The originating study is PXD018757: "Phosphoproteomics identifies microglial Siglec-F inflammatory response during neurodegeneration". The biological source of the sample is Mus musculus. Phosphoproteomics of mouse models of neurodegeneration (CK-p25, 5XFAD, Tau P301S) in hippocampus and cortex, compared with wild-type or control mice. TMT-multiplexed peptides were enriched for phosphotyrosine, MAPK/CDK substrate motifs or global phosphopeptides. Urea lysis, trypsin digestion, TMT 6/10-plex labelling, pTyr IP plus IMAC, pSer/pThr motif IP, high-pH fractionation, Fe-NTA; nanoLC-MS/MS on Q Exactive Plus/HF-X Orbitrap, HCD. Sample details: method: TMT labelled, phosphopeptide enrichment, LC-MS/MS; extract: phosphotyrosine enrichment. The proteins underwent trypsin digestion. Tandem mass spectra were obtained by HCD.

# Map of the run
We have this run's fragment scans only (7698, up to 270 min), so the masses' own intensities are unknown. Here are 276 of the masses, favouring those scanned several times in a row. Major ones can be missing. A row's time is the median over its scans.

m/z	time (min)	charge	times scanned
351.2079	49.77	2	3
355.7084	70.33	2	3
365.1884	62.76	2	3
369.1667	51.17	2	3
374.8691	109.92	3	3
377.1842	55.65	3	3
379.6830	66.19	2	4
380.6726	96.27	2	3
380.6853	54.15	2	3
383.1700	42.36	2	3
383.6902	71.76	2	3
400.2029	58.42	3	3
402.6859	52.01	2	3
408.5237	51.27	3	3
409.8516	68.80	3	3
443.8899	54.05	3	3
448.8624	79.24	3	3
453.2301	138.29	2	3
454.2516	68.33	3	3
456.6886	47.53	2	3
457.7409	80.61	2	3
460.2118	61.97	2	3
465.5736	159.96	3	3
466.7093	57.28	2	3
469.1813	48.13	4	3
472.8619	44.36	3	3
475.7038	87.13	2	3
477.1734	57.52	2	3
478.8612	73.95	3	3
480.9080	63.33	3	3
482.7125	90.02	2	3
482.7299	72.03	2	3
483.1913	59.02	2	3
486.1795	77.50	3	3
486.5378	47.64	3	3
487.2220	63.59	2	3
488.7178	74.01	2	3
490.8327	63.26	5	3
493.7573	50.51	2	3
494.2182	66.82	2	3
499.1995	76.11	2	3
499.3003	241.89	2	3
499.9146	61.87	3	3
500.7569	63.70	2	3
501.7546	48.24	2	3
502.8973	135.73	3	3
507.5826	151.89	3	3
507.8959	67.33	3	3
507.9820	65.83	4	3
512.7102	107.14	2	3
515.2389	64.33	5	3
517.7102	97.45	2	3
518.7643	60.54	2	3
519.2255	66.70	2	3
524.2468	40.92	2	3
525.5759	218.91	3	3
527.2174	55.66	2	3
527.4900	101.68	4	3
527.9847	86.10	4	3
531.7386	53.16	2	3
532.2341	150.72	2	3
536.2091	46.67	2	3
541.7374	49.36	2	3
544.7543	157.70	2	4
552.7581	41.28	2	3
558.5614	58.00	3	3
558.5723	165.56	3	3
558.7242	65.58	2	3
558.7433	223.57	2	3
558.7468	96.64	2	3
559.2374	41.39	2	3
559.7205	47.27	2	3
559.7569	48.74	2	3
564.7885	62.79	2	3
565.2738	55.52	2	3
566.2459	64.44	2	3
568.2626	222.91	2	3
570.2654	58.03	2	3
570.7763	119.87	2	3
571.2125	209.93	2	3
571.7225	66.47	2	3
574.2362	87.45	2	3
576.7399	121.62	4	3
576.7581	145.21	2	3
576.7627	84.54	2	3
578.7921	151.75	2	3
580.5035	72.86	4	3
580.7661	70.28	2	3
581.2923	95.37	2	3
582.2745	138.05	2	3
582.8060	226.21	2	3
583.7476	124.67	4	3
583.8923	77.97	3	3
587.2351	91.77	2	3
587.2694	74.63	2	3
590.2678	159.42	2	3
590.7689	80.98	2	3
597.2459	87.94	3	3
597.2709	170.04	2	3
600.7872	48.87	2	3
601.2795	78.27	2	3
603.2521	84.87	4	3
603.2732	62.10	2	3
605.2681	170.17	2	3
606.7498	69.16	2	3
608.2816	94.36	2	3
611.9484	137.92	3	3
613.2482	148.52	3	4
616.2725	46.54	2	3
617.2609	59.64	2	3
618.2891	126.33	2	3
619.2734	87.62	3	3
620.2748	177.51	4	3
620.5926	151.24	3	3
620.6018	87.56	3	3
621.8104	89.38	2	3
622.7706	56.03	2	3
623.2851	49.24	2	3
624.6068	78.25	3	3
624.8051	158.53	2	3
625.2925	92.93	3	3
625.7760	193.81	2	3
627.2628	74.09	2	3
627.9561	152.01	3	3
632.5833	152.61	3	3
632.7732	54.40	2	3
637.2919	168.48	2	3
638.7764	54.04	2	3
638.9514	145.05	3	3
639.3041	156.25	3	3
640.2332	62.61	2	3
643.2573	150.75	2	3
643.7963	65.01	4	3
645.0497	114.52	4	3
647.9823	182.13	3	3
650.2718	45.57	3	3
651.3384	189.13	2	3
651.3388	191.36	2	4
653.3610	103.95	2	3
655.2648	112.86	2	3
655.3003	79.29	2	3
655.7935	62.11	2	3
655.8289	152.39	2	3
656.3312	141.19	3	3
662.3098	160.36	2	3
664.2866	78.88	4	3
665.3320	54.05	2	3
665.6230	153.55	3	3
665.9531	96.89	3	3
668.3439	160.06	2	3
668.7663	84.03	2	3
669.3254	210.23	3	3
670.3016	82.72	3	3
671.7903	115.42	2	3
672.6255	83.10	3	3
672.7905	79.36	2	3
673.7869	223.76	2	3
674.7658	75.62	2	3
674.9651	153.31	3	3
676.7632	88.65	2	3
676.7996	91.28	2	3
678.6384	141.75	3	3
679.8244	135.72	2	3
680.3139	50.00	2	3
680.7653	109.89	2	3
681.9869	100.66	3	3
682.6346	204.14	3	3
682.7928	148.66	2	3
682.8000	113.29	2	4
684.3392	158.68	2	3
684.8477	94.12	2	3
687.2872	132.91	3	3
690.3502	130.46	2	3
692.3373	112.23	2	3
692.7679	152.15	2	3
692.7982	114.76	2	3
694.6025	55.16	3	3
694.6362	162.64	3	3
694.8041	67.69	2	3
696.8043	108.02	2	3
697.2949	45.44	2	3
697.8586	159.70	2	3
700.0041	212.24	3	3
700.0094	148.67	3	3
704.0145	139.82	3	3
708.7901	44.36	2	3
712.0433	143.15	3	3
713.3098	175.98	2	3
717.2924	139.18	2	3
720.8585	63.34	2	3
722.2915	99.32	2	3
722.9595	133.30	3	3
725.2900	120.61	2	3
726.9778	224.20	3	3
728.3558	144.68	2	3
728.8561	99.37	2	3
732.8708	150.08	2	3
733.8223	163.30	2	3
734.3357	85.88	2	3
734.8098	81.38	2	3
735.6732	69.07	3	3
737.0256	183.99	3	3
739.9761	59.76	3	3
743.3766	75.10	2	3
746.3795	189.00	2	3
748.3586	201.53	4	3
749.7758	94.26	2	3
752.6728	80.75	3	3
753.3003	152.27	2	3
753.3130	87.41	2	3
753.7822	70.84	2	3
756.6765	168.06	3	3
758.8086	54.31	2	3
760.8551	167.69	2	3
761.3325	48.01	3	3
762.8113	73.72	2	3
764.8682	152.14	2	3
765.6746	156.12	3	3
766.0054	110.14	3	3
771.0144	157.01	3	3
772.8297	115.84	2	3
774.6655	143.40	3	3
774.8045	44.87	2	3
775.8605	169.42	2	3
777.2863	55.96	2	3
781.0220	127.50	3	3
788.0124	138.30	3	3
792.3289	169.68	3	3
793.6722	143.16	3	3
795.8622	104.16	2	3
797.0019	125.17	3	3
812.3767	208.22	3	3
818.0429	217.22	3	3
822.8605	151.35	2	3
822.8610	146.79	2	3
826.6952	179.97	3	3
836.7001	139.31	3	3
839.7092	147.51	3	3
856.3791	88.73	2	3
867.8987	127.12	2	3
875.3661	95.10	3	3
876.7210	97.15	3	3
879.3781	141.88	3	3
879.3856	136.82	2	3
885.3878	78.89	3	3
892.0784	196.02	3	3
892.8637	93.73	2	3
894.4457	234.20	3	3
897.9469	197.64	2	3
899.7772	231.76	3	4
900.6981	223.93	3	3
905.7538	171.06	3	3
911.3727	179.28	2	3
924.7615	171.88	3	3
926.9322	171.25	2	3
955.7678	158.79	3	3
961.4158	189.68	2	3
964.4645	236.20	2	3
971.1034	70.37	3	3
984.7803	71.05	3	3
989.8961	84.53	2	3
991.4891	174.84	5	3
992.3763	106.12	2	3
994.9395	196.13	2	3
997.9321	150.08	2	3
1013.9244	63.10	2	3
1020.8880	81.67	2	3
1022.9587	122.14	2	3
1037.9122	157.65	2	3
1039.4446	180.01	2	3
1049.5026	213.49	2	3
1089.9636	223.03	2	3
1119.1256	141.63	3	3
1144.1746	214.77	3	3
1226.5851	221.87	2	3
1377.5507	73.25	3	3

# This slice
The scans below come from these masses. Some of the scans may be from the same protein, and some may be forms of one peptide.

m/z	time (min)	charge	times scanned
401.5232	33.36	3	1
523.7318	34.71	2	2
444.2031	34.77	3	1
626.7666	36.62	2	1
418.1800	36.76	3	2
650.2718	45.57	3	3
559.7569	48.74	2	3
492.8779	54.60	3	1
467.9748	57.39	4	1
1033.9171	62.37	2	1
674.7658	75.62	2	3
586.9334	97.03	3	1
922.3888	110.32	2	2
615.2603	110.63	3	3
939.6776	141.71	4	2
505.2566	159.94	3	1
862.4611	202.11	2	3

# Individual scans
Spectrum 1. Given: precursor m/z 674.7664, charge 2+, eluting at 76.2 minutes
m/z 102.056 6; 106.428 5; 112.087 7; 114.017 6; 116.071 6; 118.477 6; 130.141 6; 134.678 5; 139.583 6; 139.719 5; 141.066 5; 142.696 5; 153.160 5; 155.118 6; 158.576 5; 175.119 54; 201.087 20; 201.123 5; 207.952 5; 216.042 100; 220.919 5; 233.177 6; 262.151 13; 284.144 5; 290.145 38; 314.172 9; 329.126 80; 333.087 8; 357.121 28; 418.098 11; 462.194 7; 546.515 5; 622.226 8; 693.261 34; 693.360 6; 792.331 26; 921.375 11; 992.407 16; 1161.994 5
Peak identities: immonium E 102.056 | immonium R-NH3 112.087 | y(1) 175.119 | internal AE 201.087 | a(1) 216.042 | y(2) 290.145 | internal LAE 314.172 | a(2) 329.126 | internal C(+57.02)GD 333.087 | b(2) 357.121 | y(4) 462.194 | y(5) 622.226 | y(6) 693.261 | y(7) 792.331 | y(8) 921.375 | y(9) 992.407
Candidate: Y(+79.97)LAEVAC(+57.02)GDDR
How sure: good, 95%
From: 14-3-3 protein theta (Ywhaq, P68254)

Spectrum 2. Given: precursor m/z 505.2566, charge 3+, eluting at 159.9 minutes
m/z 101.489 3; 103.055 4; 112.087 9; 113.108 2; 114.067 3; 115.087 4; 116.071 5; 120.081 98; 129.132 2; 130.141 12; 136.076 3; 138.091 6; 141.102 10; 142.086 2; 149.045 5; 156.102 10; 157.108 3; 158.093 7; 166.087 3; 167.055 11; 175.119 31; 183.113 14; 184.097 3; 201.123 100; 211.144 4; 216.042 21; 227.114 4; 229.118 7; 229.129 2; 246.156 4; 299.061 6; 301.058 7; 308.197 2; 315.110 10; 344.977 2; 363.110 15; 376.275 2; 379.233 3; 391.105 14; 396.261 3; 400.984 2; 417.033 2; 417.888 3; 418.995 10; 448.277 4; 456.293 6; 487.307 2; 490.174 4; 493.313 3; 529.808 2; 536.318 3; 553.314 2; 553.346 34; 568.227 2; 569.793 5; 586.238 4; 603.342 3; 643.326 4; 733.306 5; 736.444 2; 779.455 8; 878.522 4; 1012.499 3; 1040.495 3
Peak identities: immonium R-NH3 112.087 | immonium F 120.081 | immonium Y 136.076 | y(1)-H2O 157.108 | y(1)-NH3 158.093 | y(1) 175.119 | a(2) 201.123 | internal PL 211.144 | immonium Y(ph) 216.042 | b(2) 229.118 | y(2)-NH3 229.129 | y(2) 246.156 | internal PPL 308.197 | internal FY(+79.97)-CO 363.110 | internal PPLA 379.233 | internal FY(+79.97) 391.105 | y(8)²⁺ 448.277 | y(4) 456.293 | internal FY(+79.97)V 490.174 | y(5)-NH3 536.318 | y(5) 553.346 | y(9)²⁺ 569.793 | internal Y(+79.97)VSR 586.238 | y(10)²⁺ 643.326 | y(7)-NH3 779.455 | y(8)-NH3 878.522
Candidate: DLFY(+79.97)VSRPPLAR
How sure: firm, 99%
From: Ras/Rap GTPase-activating protein SynGAP (Syngap1, F6SEU4)

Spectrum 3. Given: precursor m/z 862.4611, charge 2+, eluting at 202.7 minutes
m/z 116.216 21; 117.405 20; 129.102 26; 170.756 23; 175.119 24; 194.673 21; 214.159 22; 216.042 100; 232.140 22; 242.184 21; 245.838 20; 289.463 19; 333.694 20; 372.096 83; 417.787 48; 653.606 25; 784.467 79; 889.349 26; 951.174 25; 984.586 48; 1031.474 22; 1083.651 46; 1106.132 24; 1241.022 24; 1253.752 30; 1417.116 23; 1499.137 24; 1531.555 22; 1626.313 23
Peak identities: y(1) 175.119 | immonium Y(ph) 216.042 | y(2) 232.140 | b(3) 372.096 | y(8) 784.467 | y(10) 984.586 | y(11) 1083.651 | y(13) 1253.752
Candidate: AGY(+79.97)VGLVTVPVATLAGR
How sure: good, 90%
From: Ras/Rap GTPase-activating protein SynGAP (Syngap1, F6SEU4)

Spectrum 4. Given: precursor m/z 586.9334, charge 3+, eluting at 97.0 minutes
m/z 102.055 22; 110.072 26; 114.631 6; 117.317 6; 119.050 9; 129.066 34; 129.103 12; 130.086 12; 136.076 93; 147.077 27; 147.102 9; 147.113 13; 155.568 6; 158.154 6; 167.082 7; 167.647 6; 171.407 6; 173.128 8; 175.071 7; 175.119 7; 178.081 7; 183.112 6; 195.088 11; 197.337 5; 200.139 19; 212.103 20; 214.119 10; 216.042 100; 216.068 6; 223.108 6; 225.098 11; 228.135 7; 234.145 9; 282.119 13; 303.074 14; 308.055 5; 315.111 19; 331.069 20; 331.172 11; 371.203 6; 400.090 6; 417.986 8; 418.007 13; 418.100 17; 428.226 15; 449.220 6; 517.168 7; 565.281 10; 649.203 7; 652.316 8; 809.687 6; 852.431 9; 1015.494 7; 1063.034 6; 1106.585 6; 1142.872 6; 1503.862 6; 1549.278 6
Peak identities: immonium H 110.072 | y(1)-H2O 129.103 | y(1)-NH3 130.086 | immonium Y 136.076 | a(2) 147.077 | y(1) 147.113 | b(2) 175.071 | immonium Y(ph) 216.042 | y(2) 234.145 | internal SHG 282.119 | y(3) 371.203 | b(3)-H2O 400.090 | b(3) 418.100 | y(4) 428.226 | b(4) 517.168 | y(5) 565.281 | y(6) 652.316 | y(8) 852.431 | y(9) 1015.494
Candidate: SSY(+79.97)VNLYSISHGHSK
How sure: firm, 99%
From: Protein ZNF365 (Znf365, Q8BG89)

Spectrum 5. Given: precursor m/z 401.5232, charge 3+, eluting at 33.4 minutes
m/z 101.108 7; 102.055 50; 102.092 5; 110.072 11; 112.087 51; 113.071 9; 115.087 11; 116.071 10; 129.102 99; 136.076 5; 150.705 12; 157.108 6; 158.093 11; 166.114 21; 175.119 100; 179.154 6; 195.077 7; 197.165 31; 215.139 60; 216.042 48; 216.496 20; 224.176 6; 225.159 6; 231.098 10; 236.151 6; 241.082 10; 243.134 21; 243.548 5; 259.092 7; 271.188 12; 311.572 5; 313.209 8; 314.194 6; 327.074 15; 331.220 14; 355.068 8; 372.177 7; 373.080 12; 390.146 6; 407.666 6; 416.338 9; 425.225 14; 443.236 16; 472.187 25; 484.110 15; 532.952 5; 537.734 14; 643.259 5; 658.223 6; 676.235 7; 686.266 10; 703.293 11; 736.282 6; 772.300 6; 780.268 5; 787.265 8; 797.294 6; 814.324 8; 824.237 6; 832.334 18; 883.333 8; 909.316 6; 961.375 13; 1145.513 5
Peak identities: a(1) 101.108 | immonium E 102.055 | immonium R-NH3 112.087 | immonium Y 136.076 | y(1)-H2O 157.108 | y(1)-NH3 158.093 | y(2)²⁺ 166.114 | y(1) 175.119 | immonium Y(ph) 216.042 | b(2)-H2O 224.176 | b(2)-NH3 225.159 | y(2)-H2O 313.209 | y(2)-NH3 314.194 | y(2) 331.220 | internal LEE 372.177 | y(5)-H2O²⁺ 407.666 | y(3)-NH3 443.236 | y(6)-H2O²⁺ 472.187 | y(7)²⁺ 537.734 | internal EY(+79.97)ER 658.223 | y(4)-NH3 686.266 | y(4) 703.293 | y(5)-H2O 814.324 | y(5) 832.334 | y(6) 961.375
Candidate: KLEEY(+79.97)ERR
How sure: firm, 98%
From: Ras/Rap GTPase-activating protein SynGAP (Syngap1, F6SEU4)

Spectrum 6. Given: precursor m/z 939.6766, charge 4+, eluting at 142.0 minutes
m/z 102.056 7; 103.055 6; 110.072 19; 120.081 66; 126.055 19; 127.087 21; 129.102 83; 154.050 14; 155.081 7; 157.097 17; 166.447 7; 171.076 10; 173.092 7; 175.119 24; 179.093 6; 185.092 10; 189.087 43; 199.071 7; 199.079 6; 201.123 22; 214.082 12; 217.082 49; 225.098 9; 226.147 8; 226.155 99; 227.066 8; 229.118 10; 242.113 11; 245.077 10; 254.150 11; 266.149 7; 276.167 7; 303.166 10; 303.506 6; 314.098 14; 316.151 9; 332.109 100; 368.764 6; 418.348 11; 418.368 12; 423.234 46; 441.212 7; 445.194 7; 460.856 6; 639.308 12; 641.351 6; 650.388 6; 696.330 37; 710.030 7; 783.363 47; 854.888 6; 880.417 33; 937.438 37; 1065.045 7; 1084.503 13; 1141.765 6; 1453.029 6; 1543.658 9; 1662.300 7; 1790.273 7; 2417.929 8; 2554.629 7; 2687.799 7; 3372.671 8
Peak identities: immonium E 102.056 | immonium H 110.072 | immonium F 120.081 | internal GP-CO 127.087 | internal GV-CO 129.102 | internal GP 155.081 | internal GV 157.097 | y(1) 175.119 | internal PS 185.092 | a(2) 189.087 | b(2)-H2O 199.071 | internal LS 201.123 | b(2) 217.082 | internal HS 225.098 | internal PK 226.155 | internal ED-H2O 227.066 | internal DL 229.118 | internal GPS 242.113 | internal ED 245.077 | internal GVP 254.150 | internal PPA 266.149 | y(2) 276.167 | b(3)-H2O 314.098 | internal DLS 316.151 | b(3) 332.109 | y(3) 423.234 | b(4) 445.194 | y(5) 639.308 | y(6) 696.330 | y(7) 783.363 | y(8) 880.417 | y(9) 937.438 | y(10) 1084.503
Candidate: SEDLSS(+79.97)GVPKPPAASILHSHSYSDEFGPSGTDFTR
How sure: speculative, 20%
Lower-ranked matches: SEDLSSGVPKPPAAS(+79.97)ILHSHSYSDEFGPSGTDFTR (speculative, 15%); SEDLSSGVPKPPAASILHS(+79.97)HSYSDEFGPSGTDFTR (speculative, 10%); SEDLSSGVPKPPAASILHSHS(+79.97)YSDEFGPSGTDFTR (speculative, 10%)
These differ only in where the modification sits.
From: Ras/Rap GTPase-activating protein SynGAP (Syngap1, F6SEU4), if the peptide is right

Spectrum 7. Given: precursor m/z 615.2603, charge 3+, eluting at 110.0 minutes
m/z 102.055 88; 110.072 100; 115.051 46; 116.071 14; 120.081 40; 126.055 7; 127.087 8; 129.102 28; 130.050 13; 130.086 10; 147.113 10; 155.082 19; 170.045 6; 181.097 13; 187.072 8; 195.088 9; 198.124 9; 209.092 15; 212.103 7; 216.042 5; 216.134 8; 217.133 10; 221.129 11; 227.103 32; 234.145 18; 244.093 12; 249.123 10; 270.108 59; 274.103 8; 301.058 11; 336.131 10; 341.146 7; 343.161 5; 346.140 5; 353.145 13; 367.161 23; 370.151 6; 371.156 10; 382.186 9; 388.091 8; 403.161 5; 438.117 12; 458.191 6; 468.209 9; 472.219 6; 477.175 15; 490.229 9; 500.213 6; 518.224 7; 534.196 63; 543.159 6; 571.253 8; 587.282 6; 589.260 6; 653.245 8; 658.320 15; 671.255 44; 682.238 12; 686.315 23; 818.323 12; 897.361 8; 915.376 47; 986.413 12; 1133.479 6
Peak identities: immonium E 102.055 | immonium H 110.072 | b(2) 115.051 | immonium F 120.081 | internal PG-CO 127.087 | y(1)-H2O 129.102 | y(1)-NH3 130.086 | y(1) 147.113 | internal PG 155.082 | internal GE 187.072 | internal HG 195.088 | internal EP-H2O 209.092 | immonium Y(ph) 216.042 | y(2)-H2O 216.134 | internal TF-CO 221.129 | internal EP 227.103 | y(2) 234.145 | b(3) 244.093 | internal TF 249.123 | internal PGD 270.108 | internal GDT 274.103 | internal GY(+79.97) 301.058 | y(5)²⁺ 336.131 | b(4) 341.146 | internal PPGD 367.161 | internal PGDT 371.156 | internal PFH 382.186 | internal GY(+79.97)S 388.091 | internal HGY(+79.97) 438.117 | y(7)²⁺ 458.191 | internal PPGDT 468.209 | y(3) 477.175 | internal PGDTF 518.224 | y(4) 534.196 | internal PGDTFA 589.260 | y(5)-H2O 653.245 | y(5) 671.255 | internal PFHGY(+79.97) 682.238 | y(6) 818.323 | y(7)-H2O 897.361 | y(7) 915.376 | y(8) 986.413 | y(9) 1133.479
Candidate: GGEPPGDTFAPFHGY(+79.97)SK
How sure: firm, 99%
From: Ras/Rap GTPase-activating protein SynGAP (Syngap1, F6SEU4)

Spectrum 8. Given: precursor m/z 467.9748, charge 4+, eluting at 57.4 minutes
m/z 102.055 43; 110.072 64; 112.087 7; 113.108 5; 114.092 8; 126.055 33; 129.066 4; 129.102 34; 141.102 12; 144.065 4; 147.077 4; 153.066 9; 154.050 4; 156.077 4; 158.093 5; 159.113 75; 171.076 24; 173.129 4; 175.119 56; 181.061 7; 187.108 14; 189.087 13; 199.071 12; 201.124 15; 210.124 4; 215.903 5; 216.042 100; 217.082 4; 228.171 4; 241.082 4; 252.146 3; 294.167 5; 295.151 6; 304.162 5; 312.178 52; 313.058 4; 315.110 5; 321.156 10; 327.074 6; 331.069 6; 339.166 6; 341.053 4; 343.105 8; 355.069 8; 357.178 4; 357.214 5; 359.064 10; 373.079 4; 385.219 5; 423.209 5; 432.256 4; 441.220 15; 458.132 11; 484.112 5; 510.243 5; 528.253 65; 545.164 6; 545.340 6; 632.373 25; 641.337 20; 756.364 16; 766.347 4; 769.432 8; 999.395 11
Peak identities: immonium E 102.055 | immonium H 110.072 | immonium R-NH3 112.087 | y(1)-NH3 158.093 | y(1) 175.119 | immonium Y(ph) 216.042 | b(2) 228.171 | y(2) 304.162 | b(3) 357.214 | y(6)²⁺ 385.219 | y(3) 432.256 | y(4) 545.340 | y(5) 632.373 | y(6) 769.432
Candidate: VKEY(+79.97)EEEIHSLKER
How sure: firm, 99%
From: Ras/Rap GTPase-activating protein SynGAP (Syngap1, F6SEU4)

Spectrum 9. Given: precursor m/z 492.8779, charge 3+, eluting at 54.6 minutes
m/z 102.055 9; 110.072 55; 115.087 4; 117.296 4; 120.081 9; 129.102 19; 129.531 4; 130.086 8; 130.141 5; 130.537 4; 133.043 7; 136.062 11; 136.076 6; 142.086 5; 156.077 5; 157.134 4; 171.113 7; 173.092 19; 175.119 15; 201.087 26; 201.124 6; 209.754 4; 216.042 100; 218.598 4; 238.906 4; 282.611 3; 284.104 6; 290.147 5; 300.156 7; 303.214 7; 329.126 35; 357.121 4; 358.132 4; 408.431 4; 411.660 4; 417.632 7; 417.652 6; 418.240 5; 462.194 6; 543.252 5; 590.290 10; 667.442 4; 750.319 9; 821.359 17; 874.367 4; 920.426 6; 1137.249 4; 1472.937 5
Against scan 1, the neutral mass is about 128.09 Da heavier. Recurring here: that scan's b(2). Shifted by that mass: scan 1's y(1) to 303.214 (y(2) here), y(2) to 418.240 (y(3) here), y(4) to 590.290 (y(5) here), y(5) to 750.319 (y(6) here), y(6) to 821.359 (y(7) here).
Peak identities: immonium E 102.055 | y(1)-H2O 129.102 | y(1)-NH3 130.086 | immonium C(cam) 133.043 | immonium Y 136.076 | internal VA 171.113 | internal AE-CO 173.092 | internal AE 201.087 | a(1) 216.042 | internal AEV 300.156 | y(2) 303.214 | a(2) 329.126 | b(2) 357.121 | y(3) 418.240 | y(5) 590.290 | y(6) 750.319 | y(7) 821.359 | y(8) 920.426
Candidate: Y(+79.97)LAEVAC(+57.02)GDDRK
How sure: firm, 99%
From: 14-3-3 protein theta (Ywhaq, P68254)

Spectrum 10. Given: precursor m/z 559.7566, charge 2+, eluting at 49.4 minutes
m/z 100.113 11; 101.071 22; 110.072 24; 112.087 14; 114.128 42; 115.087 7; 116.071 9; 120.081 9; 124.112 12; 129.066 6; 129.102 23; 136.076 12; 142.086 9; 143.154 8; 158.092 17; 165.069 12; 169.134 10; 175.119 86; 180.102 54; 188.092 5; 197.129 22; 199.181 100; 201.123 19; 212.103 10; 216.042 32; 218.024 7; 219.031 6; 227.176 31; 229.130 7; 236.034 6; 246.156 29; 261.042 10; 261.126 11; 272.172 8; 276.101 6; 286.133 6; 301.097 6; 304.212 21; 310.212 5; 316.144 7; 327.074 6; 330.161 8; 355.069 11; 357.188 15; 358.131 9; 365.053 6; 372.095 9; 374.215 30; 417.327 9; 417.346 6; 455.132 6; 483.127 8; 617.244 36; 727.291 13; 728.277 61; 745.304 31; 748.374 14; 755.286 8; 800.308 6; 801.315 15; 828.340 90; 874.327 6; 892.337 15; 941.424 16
Peak identities: immonium Q 101.071 | immonium R-NH3 112.087 | immonium Y 136.076 | y(1)-NH3 158.092 | y(1) 175.119 | a(2) 199.181 | immonium Y(ph) 216.042 | b(2) 227.176 | y(2)-NH3 229.130 | y(2) 246.156 | internal LM(+15.99) 261.126 | internal M(+15.99)Q 276.101 | b(3)-CH4SO 310.212 | y(3)-NH3 357.188 | internal QY(+79.97) 372.095 | b(3) 374.215 | y(4) 617.244 | b(5)-H2O 727.291 | b(5)-NH3 728.277 | b(5) 745.304 | y(6)-CH4SO 828.340 | y(6) 892.337 | y(7)-CH4SO 941.424
Candidate: ILM(+15.99)QY(+79.97)QAR
How sure: firm, 99%
From: Ras/Rap GTPase-activating protein SynGAP (Syngap1, F6SEU4)

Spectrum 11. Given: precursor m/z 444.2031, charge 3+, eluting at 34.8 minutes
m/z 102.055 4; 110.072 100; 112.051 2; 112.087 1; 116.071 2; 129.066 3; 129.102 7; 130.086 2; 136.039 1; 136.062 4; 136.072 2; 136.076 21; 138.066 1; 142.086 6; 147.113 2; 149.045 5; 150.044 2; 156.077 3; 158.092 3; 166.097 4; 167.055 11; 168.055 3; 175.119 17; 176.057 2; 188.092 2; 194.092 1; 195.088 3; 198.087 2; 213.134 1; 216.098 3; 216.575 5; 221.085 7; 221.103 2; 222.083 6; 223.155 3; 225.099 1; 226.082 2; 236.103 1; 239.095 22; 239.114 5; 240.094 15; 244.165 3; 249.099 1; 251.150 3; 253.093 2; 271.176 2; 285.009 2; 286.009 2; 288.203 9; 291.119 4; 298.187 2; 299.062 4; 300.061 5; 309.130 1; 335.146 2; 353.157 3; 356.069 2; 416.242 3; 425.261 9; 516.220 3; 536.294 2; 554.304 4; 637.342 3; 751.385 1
Peak identities: immonium E 102.055 | immonium H 110.072 | immonium R-NH3 112.087 | immonium Y 136.076 | y(1)-NH3 158.092 | y(1) 175.119 | internal TN-H2O 198.087 | y(3)²⁺ 213.134 | internal TN 216.098 | b(2)-H2O 221.103 | internal HI-CO 223.155 | b(2) 239.114 | internal HI 251.150 | y(2)-NH3 271.176 | y(2) 288.203 | b(3)-H2O 335.146 | b(3) 353.157 | y(3) 425.261 | b(4) 516.220 | y(4)-H2O 536.294 | y(4) 554.304 | y(5)-CH4SO 637.342 | y(6)-CH4SO 751.385
Candidate: HTNYNM(+15.99)EHIR
How sure: firm, 99%
From: Alpha-actinin-1 (Actn1, Q7TPR4)

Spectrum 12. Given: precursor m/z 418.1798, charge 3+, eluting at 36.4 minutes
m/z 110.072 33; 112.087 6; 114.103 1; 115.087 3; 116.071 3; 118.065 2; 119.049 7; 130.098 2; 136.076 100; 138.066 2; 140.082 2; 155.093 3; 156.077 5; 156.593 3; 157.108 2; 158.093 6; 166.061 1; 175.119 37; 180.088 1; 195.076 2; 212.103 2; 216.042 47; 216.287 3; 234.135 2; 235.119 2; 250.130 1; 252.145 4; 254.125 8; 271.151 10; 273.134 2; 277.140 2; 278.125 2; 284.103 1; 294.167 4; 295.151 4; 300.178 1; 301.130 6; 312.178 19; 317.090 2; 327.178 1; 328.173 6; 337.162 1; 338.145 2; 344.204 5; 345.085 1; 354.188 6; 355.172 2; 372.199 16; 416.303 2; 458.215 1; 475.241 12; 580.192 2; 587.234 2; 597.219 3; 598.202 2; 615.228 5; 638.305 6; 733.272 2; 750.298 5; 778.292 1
Peak identities: immonium H 110.072 | immonium R-NH3 112.087 | immonium Y 136.076 | y(2)²⁺ 156.593 | y(1)-H2O 157.108 | y(1)-NH3 158.093 | y(1) 175.119 | immonium Y(ph) 216.042 | b(2)-NH3 254.125 | b(2) 271.151 | internal YH-CO 273.134 | y(2)-H2O 294.167 | y(2)-NH3 295.151 | internal YH 301.130 | y(2) 312.178 | internal TY(+79.97)-CO 317.090 | a(3) 344.204 | internal TY(+79.97) 345.085 | b(3)-H2O 354.188 | b(3)-NH3 355.172 | b(3) 372.199 | y(3)-NH3 458.215 | y(3) 475.241 | a(4) 587.234 | b(4)-H2O 597.219 | b(4)-NH3 598.202 | b(4) 615.228 | y(4) 638.305 | a(5) 750.298 | b(5) 778.292
Candidate: NRTY(+79.97)YYHR
How sure: firm, 98%
From: NADH dehydrogenase [ubiquinone] 1 beta subcomplex subunit 10 (Ndufb10, Q9DCS9)

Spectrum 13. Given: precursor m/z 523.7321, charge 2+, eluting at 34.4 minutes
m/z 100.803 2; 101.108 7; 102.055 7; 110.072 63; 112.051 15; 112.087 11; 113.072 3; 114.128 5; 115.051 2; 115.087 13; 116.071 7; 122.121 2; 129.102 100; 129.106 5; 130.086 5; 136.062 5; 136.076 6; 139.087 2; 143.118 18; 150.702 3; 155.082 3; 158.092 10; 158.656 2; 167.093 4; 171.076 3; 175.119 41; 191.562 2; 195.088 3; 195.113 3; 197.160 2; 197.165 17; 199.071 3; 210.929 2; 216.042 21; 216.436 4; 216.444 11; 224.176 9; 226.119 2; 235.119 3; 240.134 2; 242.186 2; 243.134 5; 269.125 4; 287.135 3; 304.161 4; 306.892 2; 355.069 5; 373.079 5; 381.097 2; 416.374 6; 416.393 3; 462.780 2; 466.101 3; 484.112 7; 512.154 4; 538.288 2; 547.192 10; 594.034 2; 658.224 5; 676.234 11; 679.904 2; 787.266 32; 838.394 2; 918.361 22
Compared with scan 5, the neutral mass is about 156.10 Da lighter. Shared peaks include that scan's y(1). Moved by the same mass: scan 5's y(4) to 547.192 (y(3) here), y(5) to 676.234 (y(4) here).
Peak identities: a(1) 101.108 | immonium E 102.055 | immonium R-NH3 112.087 | immonium Y 136.076 | y(1)-NH3 158.092 | y(1) 175.119 | immonium Y(ph) 216.042 | b(2)-H2O 224.176 | b(2) 242.186 | y(2)-NH3 287.135 | y(2) 304.161 | y(3) 547.192 | y(4)-H2O 658.224 | y(4) 676.234 | y(5)-H2O 787.266 | y(6) 918.361
Candidate: KLEEY(+79.97)ER
How sure: firm, 99%
From: Ras/Rap GTPase-activating protein SynGAP (Syngap1, F6SEU4)

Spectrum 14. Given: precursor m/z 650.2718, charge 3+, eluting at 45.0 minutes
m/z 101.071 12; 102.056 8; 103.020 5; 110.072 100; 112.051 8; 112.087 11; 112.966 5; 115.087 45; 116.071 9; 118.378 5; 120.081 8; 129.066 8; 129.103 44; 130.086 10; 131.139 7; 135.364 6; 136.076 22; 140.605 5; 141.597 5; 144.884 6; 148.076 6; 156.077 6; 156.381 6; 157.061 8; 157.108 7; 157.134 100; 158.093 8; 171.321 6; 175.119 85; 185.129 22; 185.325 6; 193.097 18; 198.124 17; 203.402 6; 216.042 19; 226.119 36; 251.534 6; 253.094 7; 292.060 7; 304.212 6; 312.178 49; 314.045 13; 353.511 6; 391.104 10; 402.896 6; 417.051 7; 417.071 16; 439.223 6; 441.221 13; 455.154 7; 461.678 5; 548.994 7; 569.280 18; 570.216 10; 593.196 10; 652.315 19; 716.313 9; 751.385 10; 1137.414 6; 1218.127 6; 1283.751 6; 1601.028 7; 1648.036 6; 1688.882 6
Peak identities: immonium Q 101.071 | immonium E 102.056 | immonium H 110.072 | immonium R-NH3 112.087 | immonium Y 136.076 | y(1)-H2O 157.108 | a(2) 157.134 | y(1)-NH3 158.093 | y(1) 175.119 | b(2) 185.129 | internal PQ-CO 198.124 | immonium Y(ph) 216.042 | internal PQ 226.119 | internal DH 253.094 | y(2) 312.178 | y(3) 441.221 | y(4) 569.280 | internal PQNDD 570.216 | y(5)-CH4SO 652.315 | y(5) 716.313 | y(6)-CH4SO 751.385
Candidate: ALPQNDDHY(+79.97)VM(+15.99)QEHR
How sure: good, 90%
From: Activated CDC42 kinase 1 (Tnk2, O54967)

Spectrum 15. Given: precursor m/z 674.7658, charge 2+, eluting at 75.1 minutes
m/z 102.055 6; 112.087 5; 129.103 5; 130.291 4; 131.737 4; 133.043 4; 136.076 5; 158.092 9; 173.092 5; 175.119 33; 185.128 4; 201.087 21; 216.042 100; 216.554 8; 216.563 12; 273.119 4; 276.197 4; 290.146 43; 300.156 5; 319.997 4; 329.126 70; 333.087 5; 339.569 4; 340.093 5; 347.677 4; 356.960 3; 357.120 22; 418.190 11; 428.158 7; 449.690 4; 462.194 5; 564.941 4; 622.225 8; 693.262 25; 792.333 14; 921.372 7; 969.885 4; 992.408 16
The same precursor as scan 1. Shared peaks include scan 1's y(1), y(2), y(4), y(5), y(6), y(7), y(8) and y(9).
Peak identities: immonium E 102.055 | immonium R-NH3 112.087 | immonium C(cam) 133.043 | immonium Y 136.076 | y(1)-NH3 158.092 | internal AE-CO 173.092 | y(1) 175.119 | internal LA 185.128 | internal AE 201.087 | a(1) 216.042 | y(2)-NH3 273.119 | y(2) 290.146 | internal AEV 300.156 | a(2) 329.126 | internal C(+57.02)GD 333.087 | b(2) 357.120 | b(3) 428.158 | y(4) 462.194 | y(5) 622.225 | y(6) 693.262 | y(7) 792.333 | y(8) 921.372 | y(9) 992.408
Candidate: Y(+79.97)LAEVAC(+57.02)GDDR
How sure: firm, 98%
From: 14-3-3 protein theta (Ywhaq, P68254)

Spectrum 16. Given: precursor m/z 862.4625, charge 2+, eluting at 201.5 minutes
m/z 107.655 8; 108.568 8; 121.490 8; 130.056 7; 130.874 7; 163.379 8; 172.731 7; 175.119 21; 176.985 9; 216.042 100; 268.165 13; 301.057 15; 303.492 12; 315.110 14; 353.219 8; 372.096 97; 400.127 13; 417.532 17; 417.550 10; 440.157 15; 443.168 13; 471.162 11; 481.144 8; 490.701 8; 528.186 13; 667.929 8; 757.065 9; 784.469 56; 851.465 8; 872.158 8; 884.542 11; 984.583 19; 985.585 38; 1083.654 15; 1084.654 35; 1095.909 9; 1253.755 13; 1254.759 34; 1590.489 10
The same precursor as scan 3. Recurring here: that scan's b(3), y(1), y(8), y(10), y(11) and y(13).
Peak identities: y(1) 175.119 | immonium Y(ph) 216.042 | internal PVA 268.165 | b(3) 372.096 | internal GY(+79.97)V 400.127 | a(4) 443.168 | b(4) 471.162 | b(5) 528.186 | y(8) 784.469 | y(10) 984.583 | y(11) 1083.654 | y(13) 1253.755
Candidate: AGY(+79.97)VGLVTVPVATLAGR
How sure: good, 90%
From: Ras/Rap GTPase-activating protein SynGAP (Syngap1, F6SEU4)

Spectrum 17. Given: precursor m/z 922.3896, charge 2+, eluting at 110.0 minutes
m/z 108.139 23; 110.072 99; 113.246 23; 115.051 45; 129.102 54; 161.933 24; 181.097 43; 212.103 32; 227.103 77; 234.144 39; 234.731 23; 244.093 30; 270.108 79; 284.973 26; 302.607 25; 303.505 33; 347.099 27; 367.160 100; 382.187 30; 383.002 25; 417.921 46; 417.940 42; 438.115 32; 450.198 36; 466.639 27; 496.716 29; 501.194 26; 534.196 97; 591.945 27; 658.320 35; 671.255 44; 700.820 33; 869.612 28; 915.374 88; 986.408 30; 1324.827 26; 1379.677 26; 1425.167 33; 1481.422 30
Same neutral mass as scan 7, at another charge and at about the same time. Shared peaks include scan 7's b(2), b(3), y(2), y(4), y(5), y(7) and y(8).
Peak identities: immonium H 110.072 | b(2) 115.051 | y(1)-H2O 129.102 | y(2) 234.144 | b(3) 244.093 | internal PGD 270.108 | internal PPGD 367.160 | internal PFH 382.187 | internal HGY(+79.97) 438.115 | y(4) 534.196 | y(5) 671.255 | y(7) 915.374 | y(8) 986.408
Candidate: GGEPPGDTFAPFHGY(+79.97)SK
How sure: good, 90%
From: Ras/Rap GTPase-activating protein SynGAP (Syngap1, F6SEU4)

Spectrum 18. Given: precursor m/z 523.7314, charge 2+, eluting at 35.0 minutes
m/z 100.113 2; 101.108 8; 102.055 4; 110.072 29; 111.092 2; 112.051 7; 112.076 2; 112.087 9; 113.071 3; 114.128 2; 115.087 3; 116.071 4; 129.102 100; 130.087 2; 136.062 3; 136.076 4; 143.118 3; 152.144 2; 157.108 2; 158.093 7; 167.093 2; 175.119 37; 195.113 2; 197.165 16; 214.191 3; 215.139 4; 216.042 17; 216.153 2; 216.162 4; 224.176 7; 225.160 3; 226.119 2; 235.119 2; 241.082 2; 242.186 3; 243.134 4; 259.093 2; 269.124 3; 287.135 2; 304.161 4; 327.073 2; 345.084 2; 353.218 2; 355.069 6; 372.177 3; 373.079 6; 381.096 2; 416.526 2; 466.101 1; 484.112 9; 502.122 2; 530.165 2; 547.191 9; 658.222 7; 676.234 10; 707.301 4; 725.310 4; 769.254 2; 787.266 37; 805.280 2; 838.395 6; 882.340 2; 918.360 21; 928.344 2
Same precursor as scan 13. The peaks in common include scan 13's b(2), y(1), y(2), y(3), y(4) and y(6).
Peak identities: a(1) 101.108 | immonium E 102.055 | immonium R-NH3 112.087 | immonium Y 136.076 | y(1)-H2O 157.108 | y(1)-NH3 158.093 | y(1) 175.119 | a(2) 214.191 | immonium Y(ph) 216.042 | b(2)-H2O 224.176 | b(2)-NH3 225.160 | b(2) 242.186 | y(2)-NH3 287.135 | y(2) 304.161 | b(3)-H2O 353.218 | internal LEE 372.177 | internal EEY(+79.97)-H2O 484.112 | internal EEY(+79.97) 502.122 | y(3)-NH3 530.165 | y(3) 547.191 | y(4)-H2O 658.222 | y(4) 676.234 | y(5)-H2O 787.266 | y(5) 805.280 | y(6) 918.360
Candidate: KLEEY(+79.97)ER
How sure: firm, 99%
From: Ras/Rap GTPase-activating protein SynGAP (Syngap1, F6SEU4)

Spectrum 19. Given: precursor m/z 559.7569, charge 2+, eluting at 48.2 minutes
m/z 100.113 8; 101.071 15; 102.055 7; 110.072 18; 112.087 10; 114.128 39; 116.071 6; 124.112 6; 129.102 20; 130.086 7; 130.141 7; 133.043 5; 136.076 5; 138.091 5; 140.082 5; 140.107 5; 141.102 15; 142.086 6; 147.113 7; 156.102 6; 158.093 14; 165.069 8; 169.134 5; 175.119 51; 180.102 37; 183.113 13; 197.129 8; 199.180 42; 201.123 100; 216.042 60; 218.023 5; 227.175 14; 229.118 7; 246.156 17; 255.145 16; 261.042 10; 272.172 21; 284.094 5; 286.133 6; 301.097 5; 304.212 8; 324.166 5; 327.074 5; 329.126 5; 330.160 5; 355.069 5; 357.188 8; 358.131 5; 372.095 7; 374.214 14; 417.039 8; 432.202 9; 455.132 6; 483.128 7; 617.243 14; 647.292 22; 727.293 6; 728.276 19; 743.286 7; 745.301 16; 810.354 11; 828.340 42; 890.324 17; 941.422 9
Same precursor as scan 10. The peaks in common include scan 10's b(2), b(3), b(5), y(1), y(2) and y(4).
Peak identities: immonium Q 101.071 | immonium R-NH3 112.087 | immonium Y 136.076 | y(1)-NH3 158.093 | y(1) 175.119 | a(2) 199.180 | immonium Y(ph) 216.042 | b(2) 227.175 | y(2) 246.156 | y(3)-NH3 357.188 | b(3) 374.214 | y(4) 617.243 | b(5)-H2O 727.293 | b(5)-NH3 728.276 | b(5) 745.301 | y(6)-CH4SO 828.340 | y(7)-CH4SO 941.422
Candidate: ILM(+15.99)QY(+79.97)QAR
How sure: firm, 99%
From: Ras/Rap GTPase-activating protein SynGAP (Syngap1, F6SEU4)

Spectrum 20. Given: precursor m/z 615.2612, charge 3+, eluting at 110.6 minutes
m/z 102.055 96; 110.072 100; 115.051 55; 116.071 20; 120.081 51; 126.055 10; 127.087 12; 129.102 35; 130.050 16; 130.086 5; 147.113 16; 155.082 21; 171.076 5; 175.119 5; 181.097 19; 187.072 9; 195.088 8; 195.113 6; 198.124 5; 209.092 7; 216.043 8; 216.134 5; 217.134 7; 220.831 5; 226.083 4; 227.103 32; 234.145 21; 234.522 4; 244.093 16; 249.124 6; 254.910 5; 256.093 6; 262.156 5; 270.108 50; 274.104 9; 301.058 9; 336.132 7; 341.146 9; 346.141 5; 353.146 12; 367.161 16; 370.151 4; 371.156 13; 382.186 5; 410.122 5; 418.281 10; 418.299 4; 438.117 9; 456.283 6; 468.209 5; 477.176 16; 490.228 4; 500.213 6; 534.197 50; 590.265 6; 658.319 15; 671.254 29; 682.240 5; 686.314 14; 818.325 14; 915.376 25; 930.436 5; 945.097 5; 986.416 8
Same precursor as scan 7. The peaks in common include that scan's y(2), y(3), y(4), y(5), y(5)²⁺, y(6), y(7) and y(8).
Peak identities: immonium E 102.055 | immonium H 110.072 | b(2) 115.051 | immonium F 120.081 | internal PG-CO 127.087 | y(1)-H2O 129.102 | y(1)-NH3 130.086 | y(1) 147.113 | internal PG 155.082 | internal GE 187.072 | internal HG 195.088 | internal PP 195.113 | internal EP-H2O 209.092 | immonium Y(ph) 216.043 | y(2)-H2O 216.134 | b(3)-H2O 226.083 | internal EP 227.103 | y(2) 234.145 | b(3) 244.093 | internal TF 249.124 | internal GDT-H2O 256.093 | internal PGD 270.108 | internal GDT 274.104 | internal GY(+79.97) 301.058 | y(5)²⁺ 336.132 | b(4) 341.146 | internal PPGD 367.161 | internal PGDT 371.156 | internal PFH 382.186 | internal HGY(+79.97) 438.117 | internal PPGDT 468.209 | y(3) 477.176 | y(4) 534.197 | y(5) 671.254 | internal PFHGY(+79.97) 682.240 | y(6) 818.325 | y(7) 915.376 | y(8) 986.416
Candidate: GGEPPGDTFAPFHGY(+79.97)SK
How sure: firm, 99%
From: Ras/Rap GTPase-activating protein SynGAP (Syngap1, F6SEU4)

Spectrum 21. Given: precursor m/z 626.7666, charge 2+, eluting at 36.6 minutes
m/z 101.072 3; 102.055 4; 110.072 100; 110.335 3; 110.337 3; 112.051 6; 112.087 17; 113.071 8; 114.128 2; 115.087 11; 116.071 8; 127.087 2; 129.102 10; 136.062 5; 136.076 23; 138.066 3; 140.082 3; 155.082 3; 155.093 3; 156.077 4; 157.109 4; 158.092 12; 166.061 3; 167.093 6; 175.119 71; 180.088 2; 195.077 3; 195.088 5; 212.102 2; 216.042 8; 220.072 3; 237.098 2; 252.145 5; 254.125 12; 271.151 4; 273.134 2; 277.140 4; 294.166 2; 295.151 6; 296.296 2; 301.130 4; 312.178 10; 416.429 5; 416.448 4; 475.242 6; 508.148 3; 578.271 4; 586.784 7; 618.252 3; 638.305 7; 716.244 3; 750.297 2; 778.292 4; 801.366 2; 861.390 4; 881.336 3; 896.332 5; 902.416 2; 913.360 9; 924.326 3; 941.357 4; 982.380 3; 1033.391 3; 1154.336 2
Same neutral mass as scan 12, in a different charge state and at about the same time. Shared peaks include that scan's b(2), b(5), y(1), y(2), y(3) and y(4).
Peak identities: immonium H 110.072 | immonium R-NH3 112.087 | immonium Y 136.076 | y(1)-H2O 157.109 | y(1)-NH3 158.092 | y(1) 175.119 | immonium Y(ph) 216.042 | b(2)-NH3 254.125 | b(2) 271.151 | internal YH-CO 273.134 | y(2)-H2O 294.166 | y(2)-NH3 295.151 | internal YH 301.130 | y(2) 312.178 | y(3) 475.242 | internal TY(+79.97)Y 508.148 | prec-NH3²⁺ 618.252 | y(4) 638.305 | a(5) 750.297 | b(5) 778.292 | y(5) 881.336 | a(6) 913.360 | b(6)-NH3 924.326 | b(6) 941.357 | y(6) 982.380
Candidate: NRTY(+79.97)YYHR
How sure: good, 95%
From: NADH dehydrogenase [ubiquinone] 1 beta subcomplex subunit 10 (Ndufb10, Q9DCS9)

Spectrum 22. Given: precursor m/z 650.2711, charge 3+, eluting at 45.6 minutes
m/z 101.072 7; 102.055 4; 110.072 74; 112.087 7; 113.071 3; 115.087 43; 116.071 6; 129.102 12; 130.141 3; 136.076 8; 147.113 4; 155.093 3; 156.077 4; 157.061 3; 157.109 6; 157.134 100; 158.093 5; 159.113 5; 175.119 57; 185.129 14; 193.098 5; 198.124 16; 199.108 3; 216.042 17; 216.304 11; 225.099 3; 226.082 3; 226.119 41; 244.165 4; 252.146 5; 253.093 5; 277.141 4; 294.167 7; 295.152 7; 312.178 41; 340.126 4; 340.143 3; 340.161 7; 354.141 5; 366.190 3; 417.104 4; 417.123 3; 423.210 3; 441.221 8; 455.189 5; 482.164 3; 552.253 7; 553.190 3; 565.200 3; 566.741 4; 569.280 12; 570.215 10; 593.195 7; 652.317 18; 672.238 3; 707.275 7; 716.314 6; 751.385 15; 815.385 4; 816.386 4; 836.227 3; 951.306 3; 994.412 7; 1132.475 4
Same precursor as scan 14. Recurring here: that scan's b(2), y(1), y(2), y(3), y(4) and y(5).
Peak identities: immonium Q 101.072 | immonium E 102.055 | immonium H 110.072 | immonium R-NH3 112.087 | immonium Y 136.076 | y(1)-H2O 157.109 | a(2) 157.134 | y(1)-NH3 158.093 | y(1) 175.119 | b(2) 185.129 | internal PQ-CO 198.124 | immonium Y(ph) 216.042 | internal DH-CO 225.099 | internal PQ 226.119 | internal DH 253.093 | y(2)-H2O 294.167 | y(2)-NH3 295.152 | y(2) 312.178 | internal PQN 340.161 | y(3)-H2O 423.210 | y(3) 441.221 | internal PQND 455.189 | internal NDDH 482.164 | y(4)-NH3 552.253 | y(4) 569.280 | internal PQNDD 570.215 | y(5)-CH4SO 652.317 | internal PQNDDH 707.275 | y(5) 716.314 | y(6)-CH4SO 751.385 | y(6) 815.385 | y(6) isotope 816.386 | y(7)-CH4SO 994.412
Candidate: ALPQNDDHY(+79.97)VM(+15.99)QEHR
How sure: firm, 99%
From: Activated CDC42 kinase 1 (Tnk2, O54967)

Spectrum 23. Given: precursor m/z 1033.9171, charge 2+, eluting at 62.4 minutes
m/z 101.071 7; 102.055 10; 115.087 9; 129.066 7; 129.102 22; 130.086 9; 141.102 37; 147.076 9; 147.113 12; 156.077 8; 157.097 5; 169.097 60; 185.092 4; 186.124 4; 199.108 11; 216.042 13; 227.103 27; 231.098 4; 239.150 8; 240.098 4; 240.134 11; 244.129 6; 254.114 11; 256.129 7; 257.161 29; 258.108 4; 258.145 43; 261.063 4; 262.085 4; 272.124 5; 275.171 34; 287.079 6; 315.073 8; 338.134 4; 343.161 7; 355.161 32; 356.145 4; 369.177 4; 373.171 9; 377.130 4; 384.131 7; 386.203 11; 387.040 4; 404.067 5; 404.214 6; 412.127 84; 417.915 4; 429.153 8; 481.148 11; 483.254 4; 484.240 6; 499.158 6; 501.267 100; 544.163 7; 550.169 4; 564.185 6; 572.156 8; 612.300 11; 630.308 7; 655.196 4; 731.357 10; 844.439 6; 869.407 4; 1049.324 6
Peak identities: immonium Q 101.071 | immonium E 102.055 | y(1)-H2O 129.102 | y(1)-NH3 130.086 | a(2) 147.076 | y(1) 147.113 | a(3) 244.129 | b(3)-H2O 254.114 | internal SPA 256.129 | y(2)-H2O 257.161 | y(2)-NH3 258.145 | b(3) 272.124 | y(2) 275.171 | internal EPE-H2O 338.134 | b(4) 343.161 | internal PEQ 355.161 | internal EPE 356.145 | y(3)-H2O 386.203 | y(3) 404.214 | y(4)-H2O 483.254 | y(4)-NH3 484.240 | y(4) 501.267 | y(5)-H2O 612.300 | y(5) 630.308 | y(6) 731.357 | y(7) 844.439
Candidate: SSPAYC(+57.02)TSS(+79.97)SDITEPEQK
How sure: speculative, 25%
Lower-ranked matches: SSPAYC(+57.02)TS(+79.97)SSDITEPEQK (speculative, 25%); SSPAYC(+57.02)TSSS(+79.97)DITEPEQK (speculative, 20%); SSPAYC(+57.02)T(+79.97)SSSDITEPEQK (speculative, 15%)
These differ only in where the modification sits.
From: Ras/Rap GTPase-activating protein SynGAP (Syngap1, F6SEU4)

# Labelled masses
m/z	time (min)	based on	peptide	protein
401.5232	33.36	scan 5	KLEEY(+79.97)ERR	Syngap1
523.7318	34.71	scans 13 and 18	KLEEY(+79.97)ER	Syngap1
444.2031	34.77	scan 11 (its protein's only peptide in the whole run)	HTNYNM(+15.99)EHIR	Actn1 (rests on one peptide)
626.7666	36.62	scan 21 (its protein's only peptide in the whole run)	NRTY(+79.97)YYHR	Ndufb10 (rests on one peptide)
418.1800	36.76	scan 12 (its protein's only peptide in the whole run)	NRTY(+79.97)YYHR	Ndufb10 (rests on one peptide)
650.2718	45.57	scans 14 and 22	ALPQNDDHY(+79.97)VM(+15.99)QEHR	Tnk2
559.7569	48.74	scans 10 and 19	ILM(+15.99)QY(+79.97)QAR	Syngap1
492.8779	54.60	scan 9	Y(+79.97)LAEVAC(+57.02)GDDRK	Ywhaq
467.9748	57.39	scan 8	VKEY(+79.97)EEEIHSLKER	Syngap1
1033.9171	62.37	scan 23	SSPAYC(+57.02)TSS(+79.97)SDITEPEQK (site uncertain)	Syngap1
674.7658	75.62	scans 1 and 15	Y(+79.97)LAEVAC(+57.02)GDDR	Ywhaq
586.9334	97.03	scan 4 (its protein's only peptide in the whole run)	SSY(+79.97)VNLYSISHGHSK	Znf365 (rests on one peptide)
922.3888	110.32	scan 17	GGEPPGDTFAPFHGY(+79.97)SK	Syngap1
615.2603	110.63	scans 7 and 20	GGEPPGDTFAPFHGY(+79.97)SK	Syngap1
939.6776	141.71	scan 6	SEDLSS(+79.97)GVPKPPAASILHSHSYSDEFGPSGTDFTR (only a guess)	Syngap1, if the peptide is right
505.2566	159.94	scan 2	DLFY(+79.97)VSRPPLAR	Syngap1
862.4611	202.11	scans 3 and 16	AGY(+79.97)VGLVTVPVATLAGR	Syngap1

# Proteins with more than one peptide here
- Scans 1, 9 and 15: 2 peptides of 14-3-3 protein theta (Ywhaq, P68254). These scans cover residues 128-139 of its 245 residues.
- Scans 2, 3, 5, 7, 8, 10, 13, 16, 17, 18, 19, 20 and 23: 8 peptides of Ras/Rap GTPase-activating protein SynGAP (Syngap1, F6SEU4). These scans cover residues 340-356, 804-833, 968-984, 1192-1205, 1212-1219 and 1230-1237 of its 1340 residues. Scan 6 may belong here too.